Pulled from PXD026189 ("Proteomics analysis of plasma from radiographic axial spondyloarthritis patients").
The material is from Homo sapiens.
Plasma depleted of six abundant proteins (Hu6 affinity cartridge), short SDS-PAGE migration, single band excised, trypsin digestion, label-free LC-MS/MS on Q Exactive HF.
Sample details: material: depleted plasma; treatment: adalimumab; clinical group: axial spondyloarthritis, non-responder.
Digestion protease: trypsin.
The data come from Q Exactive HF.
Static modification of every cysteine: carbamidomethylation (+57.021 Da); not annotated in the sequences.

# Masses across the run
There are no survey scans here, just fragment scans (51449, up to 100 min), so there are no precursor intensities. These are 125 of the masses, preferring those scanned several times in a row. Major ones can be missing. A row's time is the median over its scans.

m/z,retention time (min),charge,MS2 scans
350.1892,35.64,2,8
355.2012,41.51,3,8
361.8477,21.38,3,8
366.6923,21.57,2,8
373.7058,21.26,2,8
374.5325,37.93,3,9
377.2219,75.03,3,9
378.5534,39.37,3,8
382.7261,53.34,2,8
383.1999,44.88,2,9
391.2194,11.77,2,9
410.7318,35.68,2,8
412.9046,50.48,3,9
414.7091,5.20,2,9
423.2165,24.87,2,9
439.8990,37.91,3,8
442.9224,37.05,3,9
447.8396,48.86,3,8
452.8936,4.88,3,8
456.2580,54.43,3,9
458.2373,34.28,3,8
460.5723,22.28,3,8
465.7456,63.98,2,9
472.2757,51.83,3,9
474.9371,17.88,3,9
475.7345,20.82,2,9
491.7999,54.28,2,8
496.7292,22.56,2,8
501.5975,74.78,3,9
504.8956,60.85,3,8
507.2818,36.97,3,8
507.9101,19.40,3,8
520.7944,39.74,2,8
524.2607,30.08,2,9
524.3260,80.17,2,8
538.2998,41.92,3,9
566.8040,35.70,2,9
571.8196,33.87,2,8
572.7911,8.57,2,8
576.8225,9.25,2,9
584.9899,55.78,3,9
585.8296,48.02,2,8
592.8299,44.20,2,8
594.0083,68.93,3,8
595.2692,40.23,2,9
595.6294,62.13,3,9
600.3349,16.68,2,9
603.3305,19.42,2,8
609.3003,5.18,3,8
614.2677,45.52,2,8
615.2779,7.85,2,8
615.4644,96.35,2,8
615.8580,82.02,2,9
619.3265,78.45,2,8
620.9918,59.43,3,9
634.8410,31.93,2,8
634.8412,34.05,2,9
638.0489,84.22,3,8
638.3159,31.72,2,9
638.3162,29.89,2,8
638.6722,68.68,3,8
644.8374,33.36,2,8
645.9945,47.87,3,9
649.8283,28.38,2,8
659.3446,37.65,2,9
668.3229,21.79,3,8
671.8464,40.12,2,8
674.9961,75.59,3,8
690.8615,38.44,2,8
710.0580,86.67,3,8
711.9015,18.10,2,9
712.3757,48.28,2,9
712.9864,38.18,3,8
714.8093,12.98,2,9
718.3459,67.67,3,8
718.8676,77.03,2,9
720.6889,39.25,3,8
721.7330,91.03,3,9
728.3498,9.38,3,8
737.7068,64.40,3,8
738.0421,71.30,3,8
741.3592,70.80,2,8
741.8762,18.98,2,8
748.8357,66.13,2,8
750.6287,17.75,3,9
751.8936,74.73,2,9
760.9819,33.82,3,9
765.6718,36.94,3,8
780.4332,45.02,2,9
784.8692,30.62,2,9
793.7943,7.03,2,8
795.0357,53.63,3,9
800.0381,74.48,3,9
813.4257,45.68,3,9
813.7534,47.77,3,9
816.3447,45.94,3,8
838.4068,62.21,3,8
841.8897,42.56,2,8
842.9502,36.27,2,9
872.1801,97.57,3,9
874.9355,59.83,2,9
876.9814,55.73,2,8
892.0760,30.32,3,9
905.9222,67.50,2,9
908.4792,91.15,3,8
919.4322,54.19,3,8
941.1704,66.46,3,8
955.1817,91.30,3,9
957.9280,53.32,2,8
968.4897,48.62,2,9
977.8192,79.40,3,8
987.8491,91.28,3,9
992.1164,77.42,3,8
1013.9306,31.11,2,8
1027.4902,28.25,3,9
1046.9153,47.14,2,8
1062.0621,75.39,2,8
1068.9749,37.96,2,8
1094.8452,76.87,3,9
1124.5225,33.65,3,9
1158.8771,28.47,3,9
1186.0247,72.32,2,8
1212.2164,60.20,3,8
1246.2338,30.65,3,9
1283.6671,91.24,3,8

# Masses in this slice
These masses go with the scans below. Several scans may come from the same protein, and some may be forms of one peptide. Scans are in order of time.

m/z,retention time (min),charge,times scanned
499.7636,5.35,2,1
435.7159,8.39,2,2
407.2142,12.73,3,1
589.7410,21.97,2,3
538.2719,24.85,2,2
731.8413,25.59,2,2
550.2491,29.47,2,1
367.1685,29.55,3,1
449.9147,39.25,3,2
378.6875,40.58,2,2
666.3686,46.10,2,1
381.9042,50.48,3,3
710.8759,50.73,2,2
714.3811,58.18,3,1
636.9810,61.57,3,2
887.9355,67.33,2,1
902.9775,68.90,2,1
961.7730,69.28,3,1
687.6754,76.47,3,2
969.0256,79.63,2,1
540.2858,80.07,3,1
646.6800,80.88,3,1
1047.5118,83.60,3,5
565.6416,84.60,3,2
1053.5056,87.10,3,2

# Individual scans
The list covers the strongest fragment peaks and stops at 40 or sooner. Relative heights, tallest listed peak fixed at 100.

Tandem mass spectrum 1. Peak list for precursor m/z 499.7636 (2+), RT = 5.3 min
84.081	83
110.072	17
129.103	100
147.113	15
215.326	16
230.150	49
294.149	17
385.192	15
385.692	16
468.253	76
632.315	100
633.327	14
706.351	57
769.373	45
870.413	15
Suggested sequence: KTHSLCPR
ID confidence: 0.90
Lower-ranked matches: none found
Annotation:
| m/z | ion |
|---|---|
| 632.315 | y5 |
| 84.081 | imm(K-NH3) |
| 230.150 | b2 |
| 769.373 | y6 |
| 110.072 | imm(H) |
| 385.192 | y6^2 |
| 870.413 | y7 |

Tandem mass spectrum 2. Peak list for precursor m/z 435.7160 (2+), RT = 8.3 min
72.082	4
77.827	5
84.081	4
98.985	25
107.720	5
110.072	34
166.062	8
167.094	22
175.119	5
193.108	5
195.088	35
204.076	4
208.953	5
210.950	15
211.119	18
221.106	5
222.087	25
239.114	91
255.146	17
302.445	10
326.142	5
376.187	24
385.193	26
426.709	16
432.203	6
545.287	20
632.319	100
Suggested sequence: THSLCPR
ID confidence: 0.99
Lower-ranked matches: none found
Annotation:
| m/z | ion |
|---|---|
| 632.319 | y5 |
| 239.114 | b2 |
| 110.072 | imm(H) |
| 385.193 | y6^2 |
| 376.187 | y6-H2O^2 |
| 545.287 | y4 |
| 211.119 | a2 |
| 255.146 | y2-NH3 |
| 426.709 | parent-H2O^2 |
| 432.203 | y3 |
| 326.142 | b3 |
| 221.106 | b2-H2O |
| 175.119 | y1 |

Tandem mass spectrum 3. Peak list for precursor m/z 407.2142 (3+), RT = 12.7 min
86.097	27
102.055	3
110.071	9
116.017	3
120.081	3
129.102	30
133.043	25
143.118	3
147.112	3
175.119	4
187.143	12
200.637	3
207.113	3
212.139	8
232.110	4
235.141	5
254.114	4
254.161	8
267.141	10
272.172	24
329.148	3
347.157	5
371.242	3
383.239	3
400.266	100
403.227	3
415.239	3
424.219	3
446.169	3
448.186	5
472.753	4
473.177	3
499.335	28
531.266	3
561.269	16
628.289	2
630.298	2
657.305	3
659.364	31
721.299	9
Suggested sequence: M[Oxidation]KDGLCVPRK
ID confidence: 0.99
Lower-ranked matches: none found
Annotation:
| m/z | ion |
|---|---|
| 400.266 | y3 |
| 659.364 | y5 |
| 129.102 | y1-H2O |
| 499.335 | y4 |
| 86.097 | imm(L/I) |
| 133.043 | imm(C(cam)) |
| 561.269 | b5 |
| 721.299 | b6 |
| 254.161 | internal PR |
| 212.139 | b2-CH4SO |
| 448.186 | b4 |
| 472.753 | y8^2 |
| 657.305 | b6-CH4SO |
| 415.239 | y7^2 |
| 446.169 | internal DGLC |
| 200.637 | y3^2 |
| 147.112 | y1 |
| 383.239 | y3-NH3 |

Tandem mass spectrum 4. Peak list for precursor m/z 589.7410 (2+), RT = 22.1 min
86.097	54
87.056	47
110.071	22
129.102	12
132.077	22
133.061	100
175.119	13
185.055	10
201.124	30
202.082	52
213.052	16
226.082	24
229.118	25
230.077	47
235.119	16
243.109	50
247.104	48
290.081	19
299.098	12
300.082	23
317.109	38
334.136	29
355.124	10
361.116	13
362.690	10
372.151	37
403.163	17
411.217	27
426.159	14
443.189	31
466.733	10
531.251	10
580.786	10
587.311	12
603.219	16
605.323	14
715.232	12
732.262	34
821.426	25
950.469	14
Suggested sequence: NQEACELSNN
ID confidence: 0.99
Lower-ranked matches: none found
Annotation:
| m/z | ion |
|---|---|
| 133.061 | y1 |
| 86.097 | imm(L/I) |
| 202.082 | internal SN |
| 243.109 | b2 |
| 247.104 | y2 |
| 87.056 | a1 |
| 230.077 | y2-NH3 |
| 317.109 | y3-NH3 |
| 372.151 | b3 |
| 732.262 | b6 |
| 443.189 | b4 |
| 201.124 | internal LS |
| 334.136 | y3 |
| 226.082 | b2-NH3 |
| 290.081 | internal CE |
| 403.163 | internal CEL |
| 603.219 | b5 |
| 426.159 | b4-NH3 |
| 361.116 | internal EAC |
| 715.232 | b6-NH3 |
| 355.124 | b3-NH3 |

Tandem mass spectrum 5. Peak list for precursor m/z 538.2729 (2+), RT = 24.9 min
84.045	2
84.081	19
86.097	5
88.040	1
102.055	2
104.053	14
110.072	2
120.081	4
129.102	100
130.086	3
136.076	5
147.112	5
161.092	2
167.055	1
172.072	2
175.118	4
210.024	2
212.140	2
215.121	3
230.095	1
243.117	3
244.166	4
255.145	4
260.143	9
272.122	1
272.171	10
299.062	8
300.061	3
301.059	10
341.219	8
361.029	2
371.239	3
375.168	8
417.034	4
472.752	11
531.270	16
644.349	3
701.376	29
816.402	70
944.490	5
Suggested sequence: MKDGLCVPR
ID confidence: 0.99
Lower-ranked matches: none found
Annotation:
| m/z | ion |
|---|---|
| 816.402 | y7 |
| 701.376 | y6 |
| 84.081 | imm(K-NH3) |
| 531.270 | y4 |
| 104.053 | imm(M) |
| 472.752 | y8^2 |
| 272.171 | y2 |
| 260.143 | b2 |
| 375.168 | b3 |
| 86.097 | imm(L/I) |
| 944.490 | y8 |
| 175.118 | y1 |
| 255.145 | y2-NH3 |
| 644.349 | y5 |
| 371.239 | y3 |
| 243.117 | b2-NH3 |
| 88.040 | imm(D) |

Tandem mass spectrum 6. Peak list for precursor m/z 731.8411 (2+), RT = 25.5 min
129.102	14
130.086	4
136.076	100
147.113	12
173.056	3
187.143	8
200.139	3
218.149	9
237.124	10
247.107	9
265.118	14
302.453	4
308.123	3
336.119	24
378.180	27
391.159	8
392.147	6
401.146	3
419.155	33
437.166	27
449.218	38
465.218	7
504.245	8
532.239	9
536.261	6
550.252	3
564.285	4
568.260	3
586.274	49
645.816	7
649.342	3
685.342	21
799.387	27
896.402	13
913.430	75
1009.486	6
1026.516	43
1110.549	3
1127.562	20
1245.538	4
Suggested sequence: GDYTLNNVHACAK
ID confidence: 0.99
Lower-ranked matches: none found
Annotation:
| m/z | ion |
|---|---|
| 136.076 | imm(Y) |
| 913.430 | y8 |
| 586.274 | y5 |
| 1026.516 | y9 |
| 449.218 | y4 |
| 419.155 | b4-H2O |
| 799.387 | y7 |
| 437.166 | b4 |
| 378.180 | y3 |
| 336.119 | b3 |
| 685.342 | y6 |
| 1127.562 | y10 |
| 129.102 | y1-H2O |
| 265.118 | internal YT |
| 896.402 | y8-NH3 |
| 147.113 | y1 |
| 237.124 | internal YT-CO |
| 532.239 | b5-H2O |
| 218.149 | y2 |
| 247.107 | internal YT-H2O |
| 645.816 | y11^2 |
| 465.218 | internal NNVH |
| 1009.486 | y9-NH3 |
| 130.086 | y1-NH3 |
| 564.285 | y10^2 |
| 1245.538 | b11 |
| 308.123 | a3 |
| 173.056 | b2 |
| 550.252 | b5 |
| 200.139 | y2-H2O |

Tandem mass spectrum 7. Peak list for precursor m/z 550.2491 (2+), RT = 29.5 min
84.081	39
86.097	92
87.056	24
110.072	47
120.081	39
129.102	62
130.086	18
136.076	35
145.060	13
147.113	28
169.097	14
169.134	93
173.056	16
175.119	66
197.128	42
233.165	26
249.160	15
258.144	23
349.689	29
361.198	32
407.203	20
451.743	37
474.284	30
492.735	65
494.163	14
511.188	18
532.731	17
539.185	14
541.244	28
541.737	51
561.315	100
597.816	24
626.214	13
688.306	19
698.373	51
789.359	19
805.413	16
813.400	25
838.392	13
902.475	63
Suggested sequence: DGNDHSLWR
ID confidence: 0.99
Lower-ranked matches: none found
Annotation:
| m/z | ion |
|---|---|
| 561.315 | y4 |
| 86.097 | imm(L/I) |
| 175.119 | y1 |
| 492.735 | y8^2 |
| 541.737 | parent-NH3^2 |
| 698.373 | y5 |
| 110.072 | imm(H) |
| 361.198 | y2 |
| 474.284 | y3 |
| 349.689 | y5^2 |
| 541.244 | parent-H2O^2 |
| 813.400 | y6 |
| 87.056 | imm(N) |
| 407.203 | y6^2 |
| 511.188 | a5 |
| 173.056 | b2 |
| 539.185 | b5 |
| 145.060 | a2 |
| 626.214 | b6 |

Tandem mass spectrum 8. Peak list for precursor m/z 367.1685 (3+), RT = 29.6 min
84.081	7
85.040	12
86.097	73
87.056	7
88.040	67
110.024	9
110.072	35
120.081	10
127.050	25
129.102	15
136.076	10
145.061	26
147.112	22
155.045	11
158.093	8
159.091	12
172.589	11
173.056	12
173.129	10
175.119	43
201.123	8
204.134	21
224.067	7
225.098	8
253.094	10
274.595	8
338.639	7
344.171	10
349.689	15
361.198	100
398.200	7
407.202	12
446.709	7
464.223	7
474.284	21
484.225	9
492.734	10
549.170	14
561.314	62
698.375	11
Same neutral mass as scan 7, in a different charge state and at about the same time. The peaks in common include scan 7's y1, y2, y3, y4, y5, y5^2, y6^2 and y8^2.
Suggested sequence: DGNDHSLWR
ID confidence: 0.99
Lower-ranked matches: none found
Annotation:
| m/z | ion |
|---|---|
| 361.198 | y2 |
| 86.097 | imm(L/I) |
| 88.040 | a1 |
| 561.314 | y4 |
| 175.119 | y1 |
| 110.072 | imm(H) |
| 145.061 | a2 |
| 474.284 | y3 |
| 349.689 | y5^2 |
| 173.056 | b2 |
| 407.202 | y6^2 |
| 159.091 | imm(W) |
| 698.375 | y5 |
| 172.589 | y2-NH3^2 |
| 155.045 | b2-H2O |
| 344.171 | y2-NH3 |
| 492.734 | y8^2 |
| 253.094 | internal DH |
| 173.129 | internal SL-CO |
| 484.225 | y8-NH3^2 |
| 201.123 | internal SL |
| 225.098 | internal HS |
| 158.093 | y1-NH3 |
| 464.223 | y7^2 |
| 87.056 | imm(N) |
| 398.200 | y6-H2O^2 |

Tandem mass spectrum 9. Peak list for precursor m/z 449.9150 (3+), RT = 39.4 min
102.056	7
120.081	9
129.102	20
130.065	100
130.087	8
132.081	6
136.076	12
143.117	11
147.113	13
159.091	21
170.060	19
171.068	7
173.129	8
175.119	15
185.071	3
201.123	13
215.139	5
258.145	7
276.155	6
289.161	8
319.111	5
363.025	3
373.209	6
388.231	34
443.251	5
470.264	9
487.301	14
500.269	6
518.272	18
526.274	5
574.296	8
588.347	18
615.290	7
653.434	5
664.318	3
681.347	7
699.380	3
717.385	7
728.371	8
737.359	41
Suggested sequence: M[Oxidation]KELLETVVNR
ID confidence: 0.99
Lower-ranked matches: none found
Annotation:
| m/z | ion |
|---|---|
| 388.231 | y3 |
| 588.347 | y5 |
| 518.272 | b4 |
| 175.119 | y1 |
| 487.301 | y4 |
| 289.161 | y2 |
| 717.385 | y6 |
| 102.056 | imm(E) |
| 443.251 | internal LETV |
| 699.380 | y6-H2O |

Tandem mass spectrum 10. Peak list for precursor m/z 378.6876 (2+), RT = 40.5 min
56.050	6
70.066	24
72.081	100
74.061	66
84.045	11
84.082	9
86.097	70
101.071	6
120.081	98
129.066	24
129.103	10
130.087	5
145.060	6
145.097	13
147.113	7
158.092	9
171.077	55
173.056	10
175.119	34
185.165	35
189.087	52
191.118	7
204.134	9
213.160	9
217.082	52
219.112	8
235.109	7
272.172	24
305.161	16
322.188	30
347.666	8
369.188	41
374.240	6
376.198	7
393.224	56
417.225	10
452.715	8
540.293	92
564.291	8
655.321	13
Suggested sequence: unassigned

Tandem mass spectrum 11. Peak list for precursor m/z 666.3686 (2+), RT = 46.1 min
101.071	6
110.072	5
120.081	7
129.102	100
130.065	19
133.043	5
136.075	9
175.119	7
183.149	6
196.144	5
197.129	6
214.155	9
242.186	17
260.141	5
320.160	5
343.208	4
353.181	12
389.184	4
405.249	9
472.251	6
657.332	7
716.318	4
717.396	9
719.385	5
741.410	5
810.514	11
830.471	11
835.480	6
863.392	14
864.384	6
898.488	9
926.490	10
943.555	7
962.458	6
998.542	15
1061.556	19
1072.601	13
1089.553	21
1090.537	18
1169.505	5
Suggested sequence: MKELLETVVNR
ID confidence: 0.90
Lower-ranked matches: none found
Annotation:
| m/z | ion |
|---|---|
| 1072.601 | y9 |
| 830.471 | y7 |
| 943.555 | y8 |
| 175.119 | y1 |
| 260.141 | b2 |
| 389.184 | b3 |
Likely co-fragmented peptide: QIQVFEDEPAR, charge 2, m/z 666.33; its peaks: y3 343.208, y4 472.251, y6 716.318, y7 863.392, y8 962.458

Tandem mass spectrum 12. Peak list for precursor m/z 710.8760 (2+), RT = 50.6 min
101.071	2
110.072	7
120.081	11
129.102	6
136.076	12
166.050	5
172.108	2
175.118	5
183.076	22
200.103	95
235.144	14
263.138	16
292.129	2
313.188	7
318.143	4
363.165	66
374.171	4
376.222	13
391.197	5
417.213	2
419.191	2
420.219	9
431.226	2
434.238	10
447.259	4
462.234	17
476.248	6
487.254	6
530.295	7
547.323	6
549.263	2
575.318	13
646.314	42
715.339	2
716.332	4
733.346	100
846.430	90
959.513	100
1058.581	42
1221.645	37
Suggested sequence: AQYVLISPEASSR
ID confidence: 0.99
Lower-ranked matches: none found
Annotation:
| m/z | ion |
|---|---|
| 959.513 | y9 |
| 733.346 | y7 |
| 200.103 | b2 |
| 846.430 | y8 |
| 363.165 | b3 |
| 1058.581 | y10 |
| 646.314 | y6 |
| 1221.645 | y11 |
| 183.076 | b2-NH3 |
| 462.234 | b4 |
| 263.138 | internal YV |
| 235.144 | internal YV-CO |
| 376.222 | internal YVL |
| 575.318 | b5 |
| 136.076 | imm(Y) |
| 434.238 | a4 |
| 420.219 | y4 |
| 547.323 | a5 |
| 175.118 | y1 |
| 391.197 | internal QYV |
| 292.129 | internal QY |
| 101.071 | imm(Q) |
| 172.108 | a2 |
| 715.339 | y7-H2O |
| 549.263 | y5 |

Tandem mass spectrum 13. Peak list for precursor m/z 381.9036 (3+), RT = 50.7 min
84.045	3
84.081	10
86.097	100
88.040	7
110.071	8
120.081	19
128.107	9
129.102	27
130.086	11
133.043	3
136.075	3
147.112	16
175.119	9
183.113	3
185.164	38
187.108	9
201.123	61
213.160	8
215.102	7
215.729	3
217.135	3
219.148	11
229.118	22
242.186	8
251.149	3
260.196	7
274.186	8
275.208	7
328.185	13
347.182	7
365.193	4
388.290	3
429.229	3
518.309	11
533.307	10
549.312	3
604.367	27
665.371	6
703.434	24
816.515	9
Suggested sequence: IVDLVSELKK
ID confidence: 0.99
Lower-ranked matches: none found
Annotation:
| m/z | ion |
|---|---|
| 86.097 | imm(L/I) |
| 201.123 | internal DL-CO |
| 185.164 | a2 |
| 129.102 | y1-H2O |
| 604.367 | y5 |
| 703.434 | y6 |
| 229.118 | internal DL |
| 147.112 | y1 |
| 328.185 | b3 |
| 130.086 | y1-NH3 |
| 84.081 | imm(K-NH3) |
| 187.108 | internal VS |
| 816.515 | y7 |
| 213.160 | b2 |
| 242.186 | internal LK |
| 275.208 | y2 |
| 215.102 | internal VD |
| 88.040 | imm(D) |
| 84.045 | imm(E-H2O) |
| 388.290 | y3 |

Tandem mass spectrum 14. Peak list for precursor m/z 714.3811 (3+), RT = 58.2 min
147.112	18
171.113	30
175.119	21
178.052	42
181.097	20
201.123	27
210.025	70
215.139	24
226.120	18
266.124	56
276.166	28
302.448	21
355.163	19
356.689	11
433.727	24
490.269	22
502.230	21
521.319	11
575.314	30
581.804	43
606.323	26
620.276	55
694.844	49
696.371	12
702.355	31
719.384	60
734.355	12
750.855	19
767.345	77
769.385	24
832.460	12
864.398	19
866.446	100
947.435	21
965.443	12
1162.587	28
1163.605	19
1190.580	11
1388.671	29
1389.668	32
Suggested sequence: GFQHLLHTLN[Deamidated]LPGHGLETR
ID confidence: 0.80
Lower-ranked matches: GFQ[Deamidated]HLLHTLNLPGHGLETR 0.10
Annotation for the leading candidate:
| m/z | ion |
|---|---|
| 866.446 | y8 |
| 581.804 | b10^2 |
| 575.314 | y5 |
| 1162.587 | b10 |
| 276.166 | y2 |
| 433.727 | y8^2 |
| 769.385 | y7 |
| 490.269 | y9^2 |
| 175.119 | y1 |
| 356.689 | y6^2 |

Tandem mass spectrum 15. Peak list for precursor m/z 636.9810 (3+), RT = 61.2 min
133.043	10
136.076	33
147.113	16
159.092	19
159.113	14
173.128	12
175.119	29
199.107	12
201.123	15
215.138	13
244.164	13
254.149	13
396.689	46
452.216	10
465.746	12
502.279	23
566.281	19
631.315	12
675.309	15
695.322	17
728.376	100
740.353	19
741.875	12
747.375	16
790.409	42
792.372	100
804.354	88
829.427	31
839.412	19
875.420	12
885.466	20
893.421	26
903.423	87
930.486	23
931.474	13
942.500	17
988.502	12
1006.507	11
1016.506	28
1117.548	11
Suggested sequence: M[Oxidation]REIEEVLTPEMLM[Oxidation]R
ID confidence: 0.70
Lower-ranked matches: M[Oxidation]REIEEVLTPEM[Oxidation]LMR 0.25
Annotation for the leading candidate:
| m/z | ion |
|---|---|
| 792.372 | y6 |
| 728.376 | y6-CH4SO |
| 804.354 | b6 |
| 903.423 | b7 |
| 396.689 | y6^2 |
| 829.427 | y7-CH4SO |
| 175.119 | y1 |
| 1016.506 | b8 |
| 893.421 | y7 |
| 502.279 | y4-CH4SO |
| 566.281 | y4 |
| 740.353 | b6-CH4SO |
| 695.322 | y5 |
| 675.309 | b5 |
| 215.138 | internal LT |
| 199.107 | internal TP |
| 988.502 | y8-H2O |
| 875.420 | y7-H2O |
| 1117.548 | b9 |
| 1006.507 | y8 |
| 452.216 | b7^2 |

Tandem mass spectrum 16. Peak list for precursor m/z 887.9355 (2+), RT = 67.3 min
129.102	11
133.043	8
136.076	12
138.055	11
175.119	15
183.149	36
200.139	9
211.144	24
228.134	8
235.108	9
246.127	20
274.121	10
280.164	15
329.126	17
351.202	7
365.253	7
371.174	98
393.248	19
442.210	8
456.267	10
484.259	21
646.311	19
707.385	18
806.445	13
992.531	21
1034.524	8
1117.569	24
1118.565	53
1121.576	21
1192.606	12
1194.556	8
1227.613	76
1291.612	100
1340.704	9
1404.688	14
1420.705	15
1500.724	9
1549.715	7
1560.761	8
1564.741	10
Suggested sequence: PICLPCTM[Oxidation]EANLALR
ID confidence: 0.90
Lower-ranked matches: none found
Annotation:
| m/z | ion |
|---|---|
| 1291.612 | y11 |
| 371.174 | b3 |
| 1227.613 | y11-CH4SO |
| 183.149 | a2 |
| 211.144 | b2 |
| 484.259 | b4 |
| 246.127 | internal IC-CO |
| 646.311 | y11^2 |
| 175.119 | y1 |
| 1404.688 | y12 |
| 274.121 | internal IC |
| 1564.741 | y13 |
| 456.267 | a4 |
| 200.139 | internal NL-CO |
| 1340.704 | y12-CH4SO |
| 1500.724 | y13-CH4SO |
| 1034.524 | y9 |
| 1194.556 | y10 |
| 133.043 | imm(C(cam)) |
| 228.134 | internal NL |

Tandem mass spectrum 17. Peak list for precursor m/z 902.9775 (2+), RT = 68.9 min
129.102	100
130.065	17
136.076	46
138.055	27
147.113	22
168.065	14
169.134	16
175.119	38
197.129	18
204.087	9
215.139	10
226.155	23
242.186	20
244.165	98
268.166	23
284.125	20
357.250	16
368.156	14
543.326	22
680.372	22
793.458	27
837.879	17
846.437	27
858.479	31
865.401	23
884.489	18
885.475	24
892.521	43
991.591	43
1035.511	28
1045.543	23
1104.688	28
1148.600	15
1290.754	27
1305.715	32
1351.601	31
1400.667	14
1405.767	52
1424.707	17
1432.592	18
Suggested sequence: IPGIFELGISSQ[Deamidated]SDRGK
ID confidence: 0.80
Lower-ranked matches: none found
Annotation:
| m/z | ion |
|---|---|
| 129.102 | y1-H2O |
| 1035.511 | y10 |
| 846.437 | y16^2 |
| 268.166 | b3 |
| 865.401 | y8 |
| 147.113 | y1 |
| 1424.707 | y13 |
| 1148.600 | y11 |

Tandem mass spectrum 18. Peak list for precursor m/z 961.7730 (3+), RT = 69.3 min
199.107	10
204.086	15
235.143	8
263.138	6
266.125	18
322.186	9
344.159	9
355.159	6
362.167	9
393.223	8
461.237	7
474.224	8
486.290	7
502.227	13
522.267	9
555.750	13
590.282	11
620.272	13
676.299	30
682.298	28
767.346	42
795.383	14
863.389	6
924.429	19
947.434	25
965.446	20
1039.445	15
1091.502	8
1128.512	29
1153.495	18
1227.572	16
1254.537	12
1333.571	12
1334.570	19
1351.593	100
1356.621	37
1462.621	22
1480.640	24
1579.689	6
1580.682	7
Suggested sequence: NGEVWTFGVNNKGQCGRDTGAMNQGGK picked at isotope +1
ID confidence: 0.35
Lower-ranked matches: NGEVWTFGVNNKGQ[Deamidated]CGRDTGAMNQGGK 0.15
Annotation for the leading candidate:
| m/z | ion |
|---|---|
| 1351.593 | y13 |
| 676.299 | y13^2 |
| 1462.621 | y14-NH3 |
| 1334.570 | y13-NH3 |
| 1333.571 | y13-H2O |
| 863.389 | y9 |

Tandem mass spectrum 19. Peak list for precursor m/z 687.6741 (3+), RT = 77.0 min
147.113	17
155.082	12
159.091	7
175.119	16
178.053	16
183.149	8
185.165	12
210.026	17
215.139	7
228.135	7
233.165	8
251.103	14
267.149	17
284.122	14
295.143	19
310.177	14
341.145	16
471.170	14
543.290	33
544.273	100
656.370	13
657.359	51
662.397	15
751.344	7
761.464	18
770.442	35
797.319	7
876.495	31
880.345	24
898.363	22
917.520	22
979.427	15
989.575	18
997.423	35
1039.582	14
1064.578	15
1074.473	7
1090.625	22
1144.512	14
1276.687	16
Suggested sequence: M[Oxidation]DYKGDATVFFILPNQ[Deamidated]GK
ID confidence: 0.50
Lower-ranked matches: M[Oxidation]DYKGDATVFFILPN[Deamidated]QGK 0.35
Annotation for the leading candidate:
| m/z | ion |
|---|---|
| 544.273 | y5 |
| 657.359 | y6 |
| 770.442 | y7 |
| 997.423 | b9 |
| 880.345 | b8-H2O |
| 917.520 | y8 |
| 898.363 | b8 |
| 295.143 | internal FF |
| 147.113 | y1 |
| 267.149 | internal FF-CO |
| 341.145 | internal PNQ[Deamidated] |
| 1064.578 | y9 |
| 979.427 | b9-H2O |
| 1144.512 | b10 |
| 797.319 | b7 |

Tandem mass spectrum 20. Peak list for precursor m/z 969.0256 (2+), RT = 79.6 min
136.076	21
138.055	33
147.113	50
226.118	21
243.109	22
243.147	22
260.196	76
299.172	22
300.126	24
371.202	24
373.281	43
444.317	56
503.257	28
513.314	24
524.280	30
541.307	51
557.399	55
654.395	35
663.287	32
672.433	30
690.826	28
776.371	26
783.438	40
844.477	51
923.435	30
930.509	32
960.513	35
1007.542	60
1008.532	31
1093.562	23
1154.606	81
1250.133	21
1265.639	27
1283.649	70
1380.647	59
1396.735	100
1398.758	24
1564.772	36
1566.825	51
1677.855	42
Suggested sequence: KNQGILEFYGDDIALLK
ID confidence: 0.99
Lower-ranked matches: none found
Annotation:
| m/z | ion |
|---|---|
| 1396.735 | y12 |
| 1154.606 | y10 |
| 260.196 | y2 |
| 1283.649 | y11 |
| 1007.542 | y9 |
| 1380.647 | b12 |
| 444.317 | y4 |
| 557.399 | y5 |
| 1566.825 | y14 |
| 844.477 | y8 |
| 541.307 | b5 |
| 147.113 | y1 |
| 373.281 | y3 |
| 1677.855 | b15 |
| 783.438 | b7 |
| 1564.772 | b14 |
| 960.513 | parent-NH3^2 |
| 654.395 | b6 |
| 930.509 | b8 |
| 524.280 | b5-NH3 |
| 672.433 | y6 |
| 690.826 | b12^2 |
| 1265.639 | b11 |
| 513.314 | a5 |
| 371.202 | b3 |
| 1093.562 | b9 |
| 299.172 | internal QGI |
| 243.147 | b2 |
| 243.109 | internal NQ |
| 136.076 | imm(Y) |
| 226.118 | b2-NH3 |

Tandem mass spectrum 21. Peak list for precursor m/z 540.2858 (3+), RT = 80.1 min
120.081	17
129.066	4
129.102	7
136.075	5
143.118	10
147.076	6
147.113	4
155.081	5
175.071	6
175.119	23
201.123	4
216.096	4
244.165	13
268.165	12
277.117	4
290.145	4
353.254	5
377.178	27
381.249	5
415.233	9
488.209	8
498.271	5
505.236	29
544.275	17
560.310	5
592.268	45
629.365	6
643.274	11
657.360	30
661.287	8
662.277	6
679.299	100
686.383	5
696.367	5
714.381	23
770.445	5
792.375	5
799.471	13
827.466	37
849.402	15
Suggested sequence: IPGIFELGISSQSDR
ID confidence: 0.99
Lower-ranked matches: none found
Annotation:
| m/z | ion |
|---|---|
| 679.299 | y6 |
| 592.268 | y5 |
| 827.466 | b8 |
| 657.360 | b6 |
| 505.236 | y4 |
| 377.178 | y3 |
| 175.119 | y1 |
| 120.081 | imm(F) |
| 544.275 | internal PGIFE |
| 849.402 | y8 |
| 799.471 | a8 |
| 268.165 | b3 |
| 415.233 | internal PGIF |
| 661.287 | y6-H2O |
| 488.209 | y4-NH3 |
| 662.277 | y6-NH3 |
| 175.071 | internal SS |
| 147.076 | internal SS-CO |
| 629.365 | a6 |
| 770.445 | b7 |
| 155.081 | internal PG |
| 353.254 | a4 |
| 381.249 | b4 |
| 201.123 | internal IS |
| 216.096 | internal SQ |
| 277.117 | internal FE |
| 290.145 | y2 |

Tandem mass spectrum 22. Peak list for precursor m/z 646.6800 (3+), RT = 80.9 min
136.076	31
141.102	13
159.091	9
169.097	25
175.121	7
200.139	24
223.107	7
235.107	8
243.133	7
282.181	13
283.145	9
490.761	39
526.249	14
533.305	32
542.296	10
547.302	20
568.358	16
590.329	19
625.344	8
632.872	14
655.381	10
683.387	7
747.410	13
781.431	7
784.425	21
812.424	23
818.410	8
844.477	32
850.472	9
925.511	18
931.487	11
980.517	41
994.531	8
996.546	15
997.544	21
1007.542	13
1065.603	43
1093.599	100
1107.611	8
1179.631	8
Suggested sequence: KN[Deamidated]QGILEFYGDDIALLK
ID confidence: 0.45
Lower-ranked matches: KNQ[Deamidated]GILEFYGDDIALLK 0.40
Annotation for the leading candidate:
| m/z | ion |
|---|---|
| 844.477 | y8 |
| 136.076 | imm(Y) |
| 784.425 | b7 |
| 1007.542 | y9 |
| 931.487 | b8 |
| 542.296 | b5 |
| 655.381 | b6 |

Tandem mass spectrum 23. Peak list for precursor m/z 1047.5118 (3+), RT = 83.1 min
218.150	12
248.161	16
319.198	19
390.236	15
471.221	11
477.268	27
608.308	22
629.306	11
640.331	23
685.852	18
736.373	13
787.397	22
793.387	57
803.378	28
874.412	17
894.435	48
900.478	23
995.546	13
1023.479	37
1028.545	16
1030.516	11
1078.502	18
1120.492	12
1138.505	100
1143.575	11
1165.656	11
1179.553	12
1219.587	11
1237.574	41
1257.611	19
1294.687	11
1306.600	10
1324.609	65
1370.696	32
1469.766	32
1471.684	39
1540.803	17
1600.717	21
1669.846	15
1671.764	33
Suggested sequence: KDPEGLFLQDNIVAEFSVDETGQMSATAK
ID confidence: 0.99
Lower-ranked matches: none found
Annotation:
| m/z | ion |
|---|---|
| 1138.505 | y11 |
| 1324.609 | y13 |
| 793.387 | y8 |
| 894.435 | y9 |
| 1237.574 | y12 |
| 1471.684 | y14 |
| 1023.479 | y10 |
| 1671.764 | y16 |
| 1469.766 | b13 |
| 1370.696 | b12 |
| 477.268 | y5 |
| 640.331 | b6 |
| 900.478 | b8 |
| 787.397 | b7 |
| 608.308 | y6 |
| 1600.717 | y15 |
| 319.198 | y3 |
| 1257.611 | b11 |
| 685.852 | b12^2 |
| 1540.803 | b14 |
| 1028.545 | b9 |
| 1669.846 | b15 |
| 390.236 | y4 |
| 736.373 | y7 |
| 1120.492 | y11-H2O |
| 218.150 | y2 |
| 1143.575 | b10 |
| 629.306 | b11^2 |
| 471.221 | internal LQDN |
| 1306.600 | y13-H2O |
Likely co-fragmented peptide: YRGDQDATM[Oxidation]SILDISMM[Oxidation]TGFAPDTDDLK, charge 3, m/z 1047.13; its peaks: y7 803.378, y8 874.412, y10 1078.502, y11 1179.553

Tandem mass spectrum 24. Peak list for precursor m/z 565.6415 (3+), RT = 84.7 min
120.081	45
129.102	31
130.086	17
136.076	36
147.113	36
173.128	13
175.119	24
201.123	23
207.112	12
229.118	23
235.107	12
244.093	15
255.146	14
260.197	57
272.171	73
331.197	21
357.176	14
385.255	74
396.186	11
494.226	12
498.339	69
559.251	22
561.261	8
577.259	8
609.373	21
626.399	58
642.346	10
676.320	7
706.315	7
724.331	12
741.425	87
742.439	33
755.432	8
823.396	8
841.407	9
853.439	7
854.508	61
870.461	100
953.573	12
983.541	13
Suggested sequence: FSISGSYVLDQILPR
ID confidence: 0.99
Lower-ranked matches: none found
Annotation:
| m/z | ion |
|---|---|
| 741.425 | y6 |
| 385.255 | y3 |
| 272.171 | y2 |
| 498.339 | y4 |
| 854.508 | y7 |
| 626.399 | y5 |
| 120.081 | imm(F) |
| 136.076 | imm(Y) |
| 175.119 | y1 |
| 201.123 | internal SI |
| 229.118 | internal LD |
| 609.373 | y5-NH3 |
| 244.093 | internal DQ |
| 255.146 | y2-NH3 |
| 357.176 | internal LDQ |
| 173.128 | internal SI-CO |
| 235.107 | b2 |
| 207.112 | a2 |
| 953.573 | y8 |
| 724.331 | b7-H2O |
| 841.407 | b8 |
| 823.396 | b8-H2O |
| 561.261 | b6-H2O |

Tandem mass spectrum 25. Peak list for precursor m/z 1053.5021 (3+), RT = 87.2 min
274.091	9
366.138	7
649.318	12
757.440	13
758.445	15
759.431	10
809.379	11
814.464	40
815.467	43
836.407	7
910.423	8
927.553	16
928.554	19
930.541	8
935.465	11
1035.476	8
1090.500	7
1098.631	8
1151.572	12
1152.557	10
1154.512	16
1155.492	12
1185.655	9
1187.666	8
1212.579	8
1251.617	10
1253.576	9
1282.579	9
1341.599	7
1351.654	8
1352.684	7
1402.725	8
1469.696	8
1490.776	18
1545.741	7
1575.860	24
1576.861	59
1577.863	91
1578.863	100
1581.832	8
Suggested sequence: KDPEGLFLQDN[Deamidated]IVAEFSVDETGQM[Oxidation]SATAK picked at isotope +1
ID confidence: 0.40
Lower-ranked matches: KDPEGLFLQ[Deamidated]DNIVAEFSVDETGQM[Oxidation]SATAK picked at isotope +1 0.15
Annotation for the leading candidate:
| m/z | ion |
|---|---|
| 1154.512 | y11 |
| 809.379 | y8 |
| 1253.576 | y12 |
| 910.423 | y9 |
| 1090.500 | y11-CH4SO |

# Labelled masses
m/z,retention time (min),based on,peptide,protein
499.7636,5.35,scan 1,KTHSLCPR,APOC4
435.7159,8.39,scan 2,THSLCPR,APOC4
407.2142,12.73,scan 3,M[Oxidation]KDGLCVPRK,APOM
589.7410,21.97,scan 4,NQEACELSNN,APOM
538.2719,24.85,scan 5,MKDGLCVPR,APOM
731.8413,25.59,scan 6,GDYTLNNVHACAK,C8B
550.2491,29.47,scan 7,DGNDHSLWR,C2
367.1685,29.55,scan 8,DGNDHSLWR,C2
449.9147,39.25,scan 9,M[Oxidation]KELLETVVNR,APOC4
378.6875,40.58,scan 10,unknown,-
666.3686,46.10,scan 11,MKELLETVVNR,APOC4
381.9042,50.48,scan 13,IVDLVSELKK,SERPINA4
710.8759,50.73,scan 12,AQYVLISPEASSR,GPLD1
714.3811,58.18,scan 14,GFQHLLHTLN[Deamidated]LPGHGLETR (site uncertain),SERPINA4
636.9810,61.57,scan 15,M[Oxidation]REIEEVLTPEMLM[Oxidation]R (site uncertain),SERPINA4
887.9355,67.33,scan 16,PICLPCTM[Oxidation]EANLALR,C2
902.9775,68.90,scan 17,IPGIFELGISSQ[Deamidated]SDRGK (uncertain),"C8B, if the peptide is right"
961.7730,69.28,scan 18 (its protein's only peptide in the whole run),NGEVWTFGVNNKGQCGRDTGAMNQGGK picked at isotope +1 (only a guess),"MYCBP2, if the peptide is right (rests on one peptide)"
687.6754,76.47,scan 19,M[Oxidation]DYKGDATVFFILPNQ[Deamidated]GK (site uncertain),SERPINA4
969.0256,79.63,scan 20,KNQGILEFYGDDIALLK,C2
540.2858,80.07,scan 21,IPGIFELGISSQSDR,C8B
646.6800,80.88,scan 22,KN[Deamidated]QGILEFYGDDIALLK (site uncertain),C2
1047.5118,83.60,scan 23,KDPEGLFLQDNIVAEFSVDETGQMSATAK,RBP4
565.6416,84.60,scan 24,FSISGSYVLDQILPR,SERPINA4
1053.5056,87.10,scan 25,KDPEGLFLQDN[Deamidated]IVAEFSVDETGQM[Oxidation]SATAK picked at isotope +1 (only a guess),"RBP4, if the peptide is right"

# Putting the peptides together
- Scans 1, 2, 9 and 11: 3 peptides of Apolipoprotein C-IV (APOC4, P55056). These scans cover residues 54-64 and 111-118 of its 127 residues.
- Scans 3, 4 and 5: 3 peptides of Apolipoprotein M (APOM, O95445). These scans cover residues 90-99 and 179-188 of its 188 residues.
- Scans 6 and 21: 2 peptides of Complement component C8 beta chain (C8B, P07358). These scans cover residues 260-274 and 368-380 of its 591 residues. Scan 17 may belong here too.
- Scans 7, 8, 16, 20 and 22: 3 peptides of Complement C2 (C2, P06681). These scans cover residues 511-519, 550-566 and 579-593 of its 752 residues.
- Scans 13, 14, 15, 19 and 24: 5 peptides of Kallistatin (SERPINA4, P29622). These scans cover residues 120-138, 194-203, 268-300 and 321-335 of its 427 residues.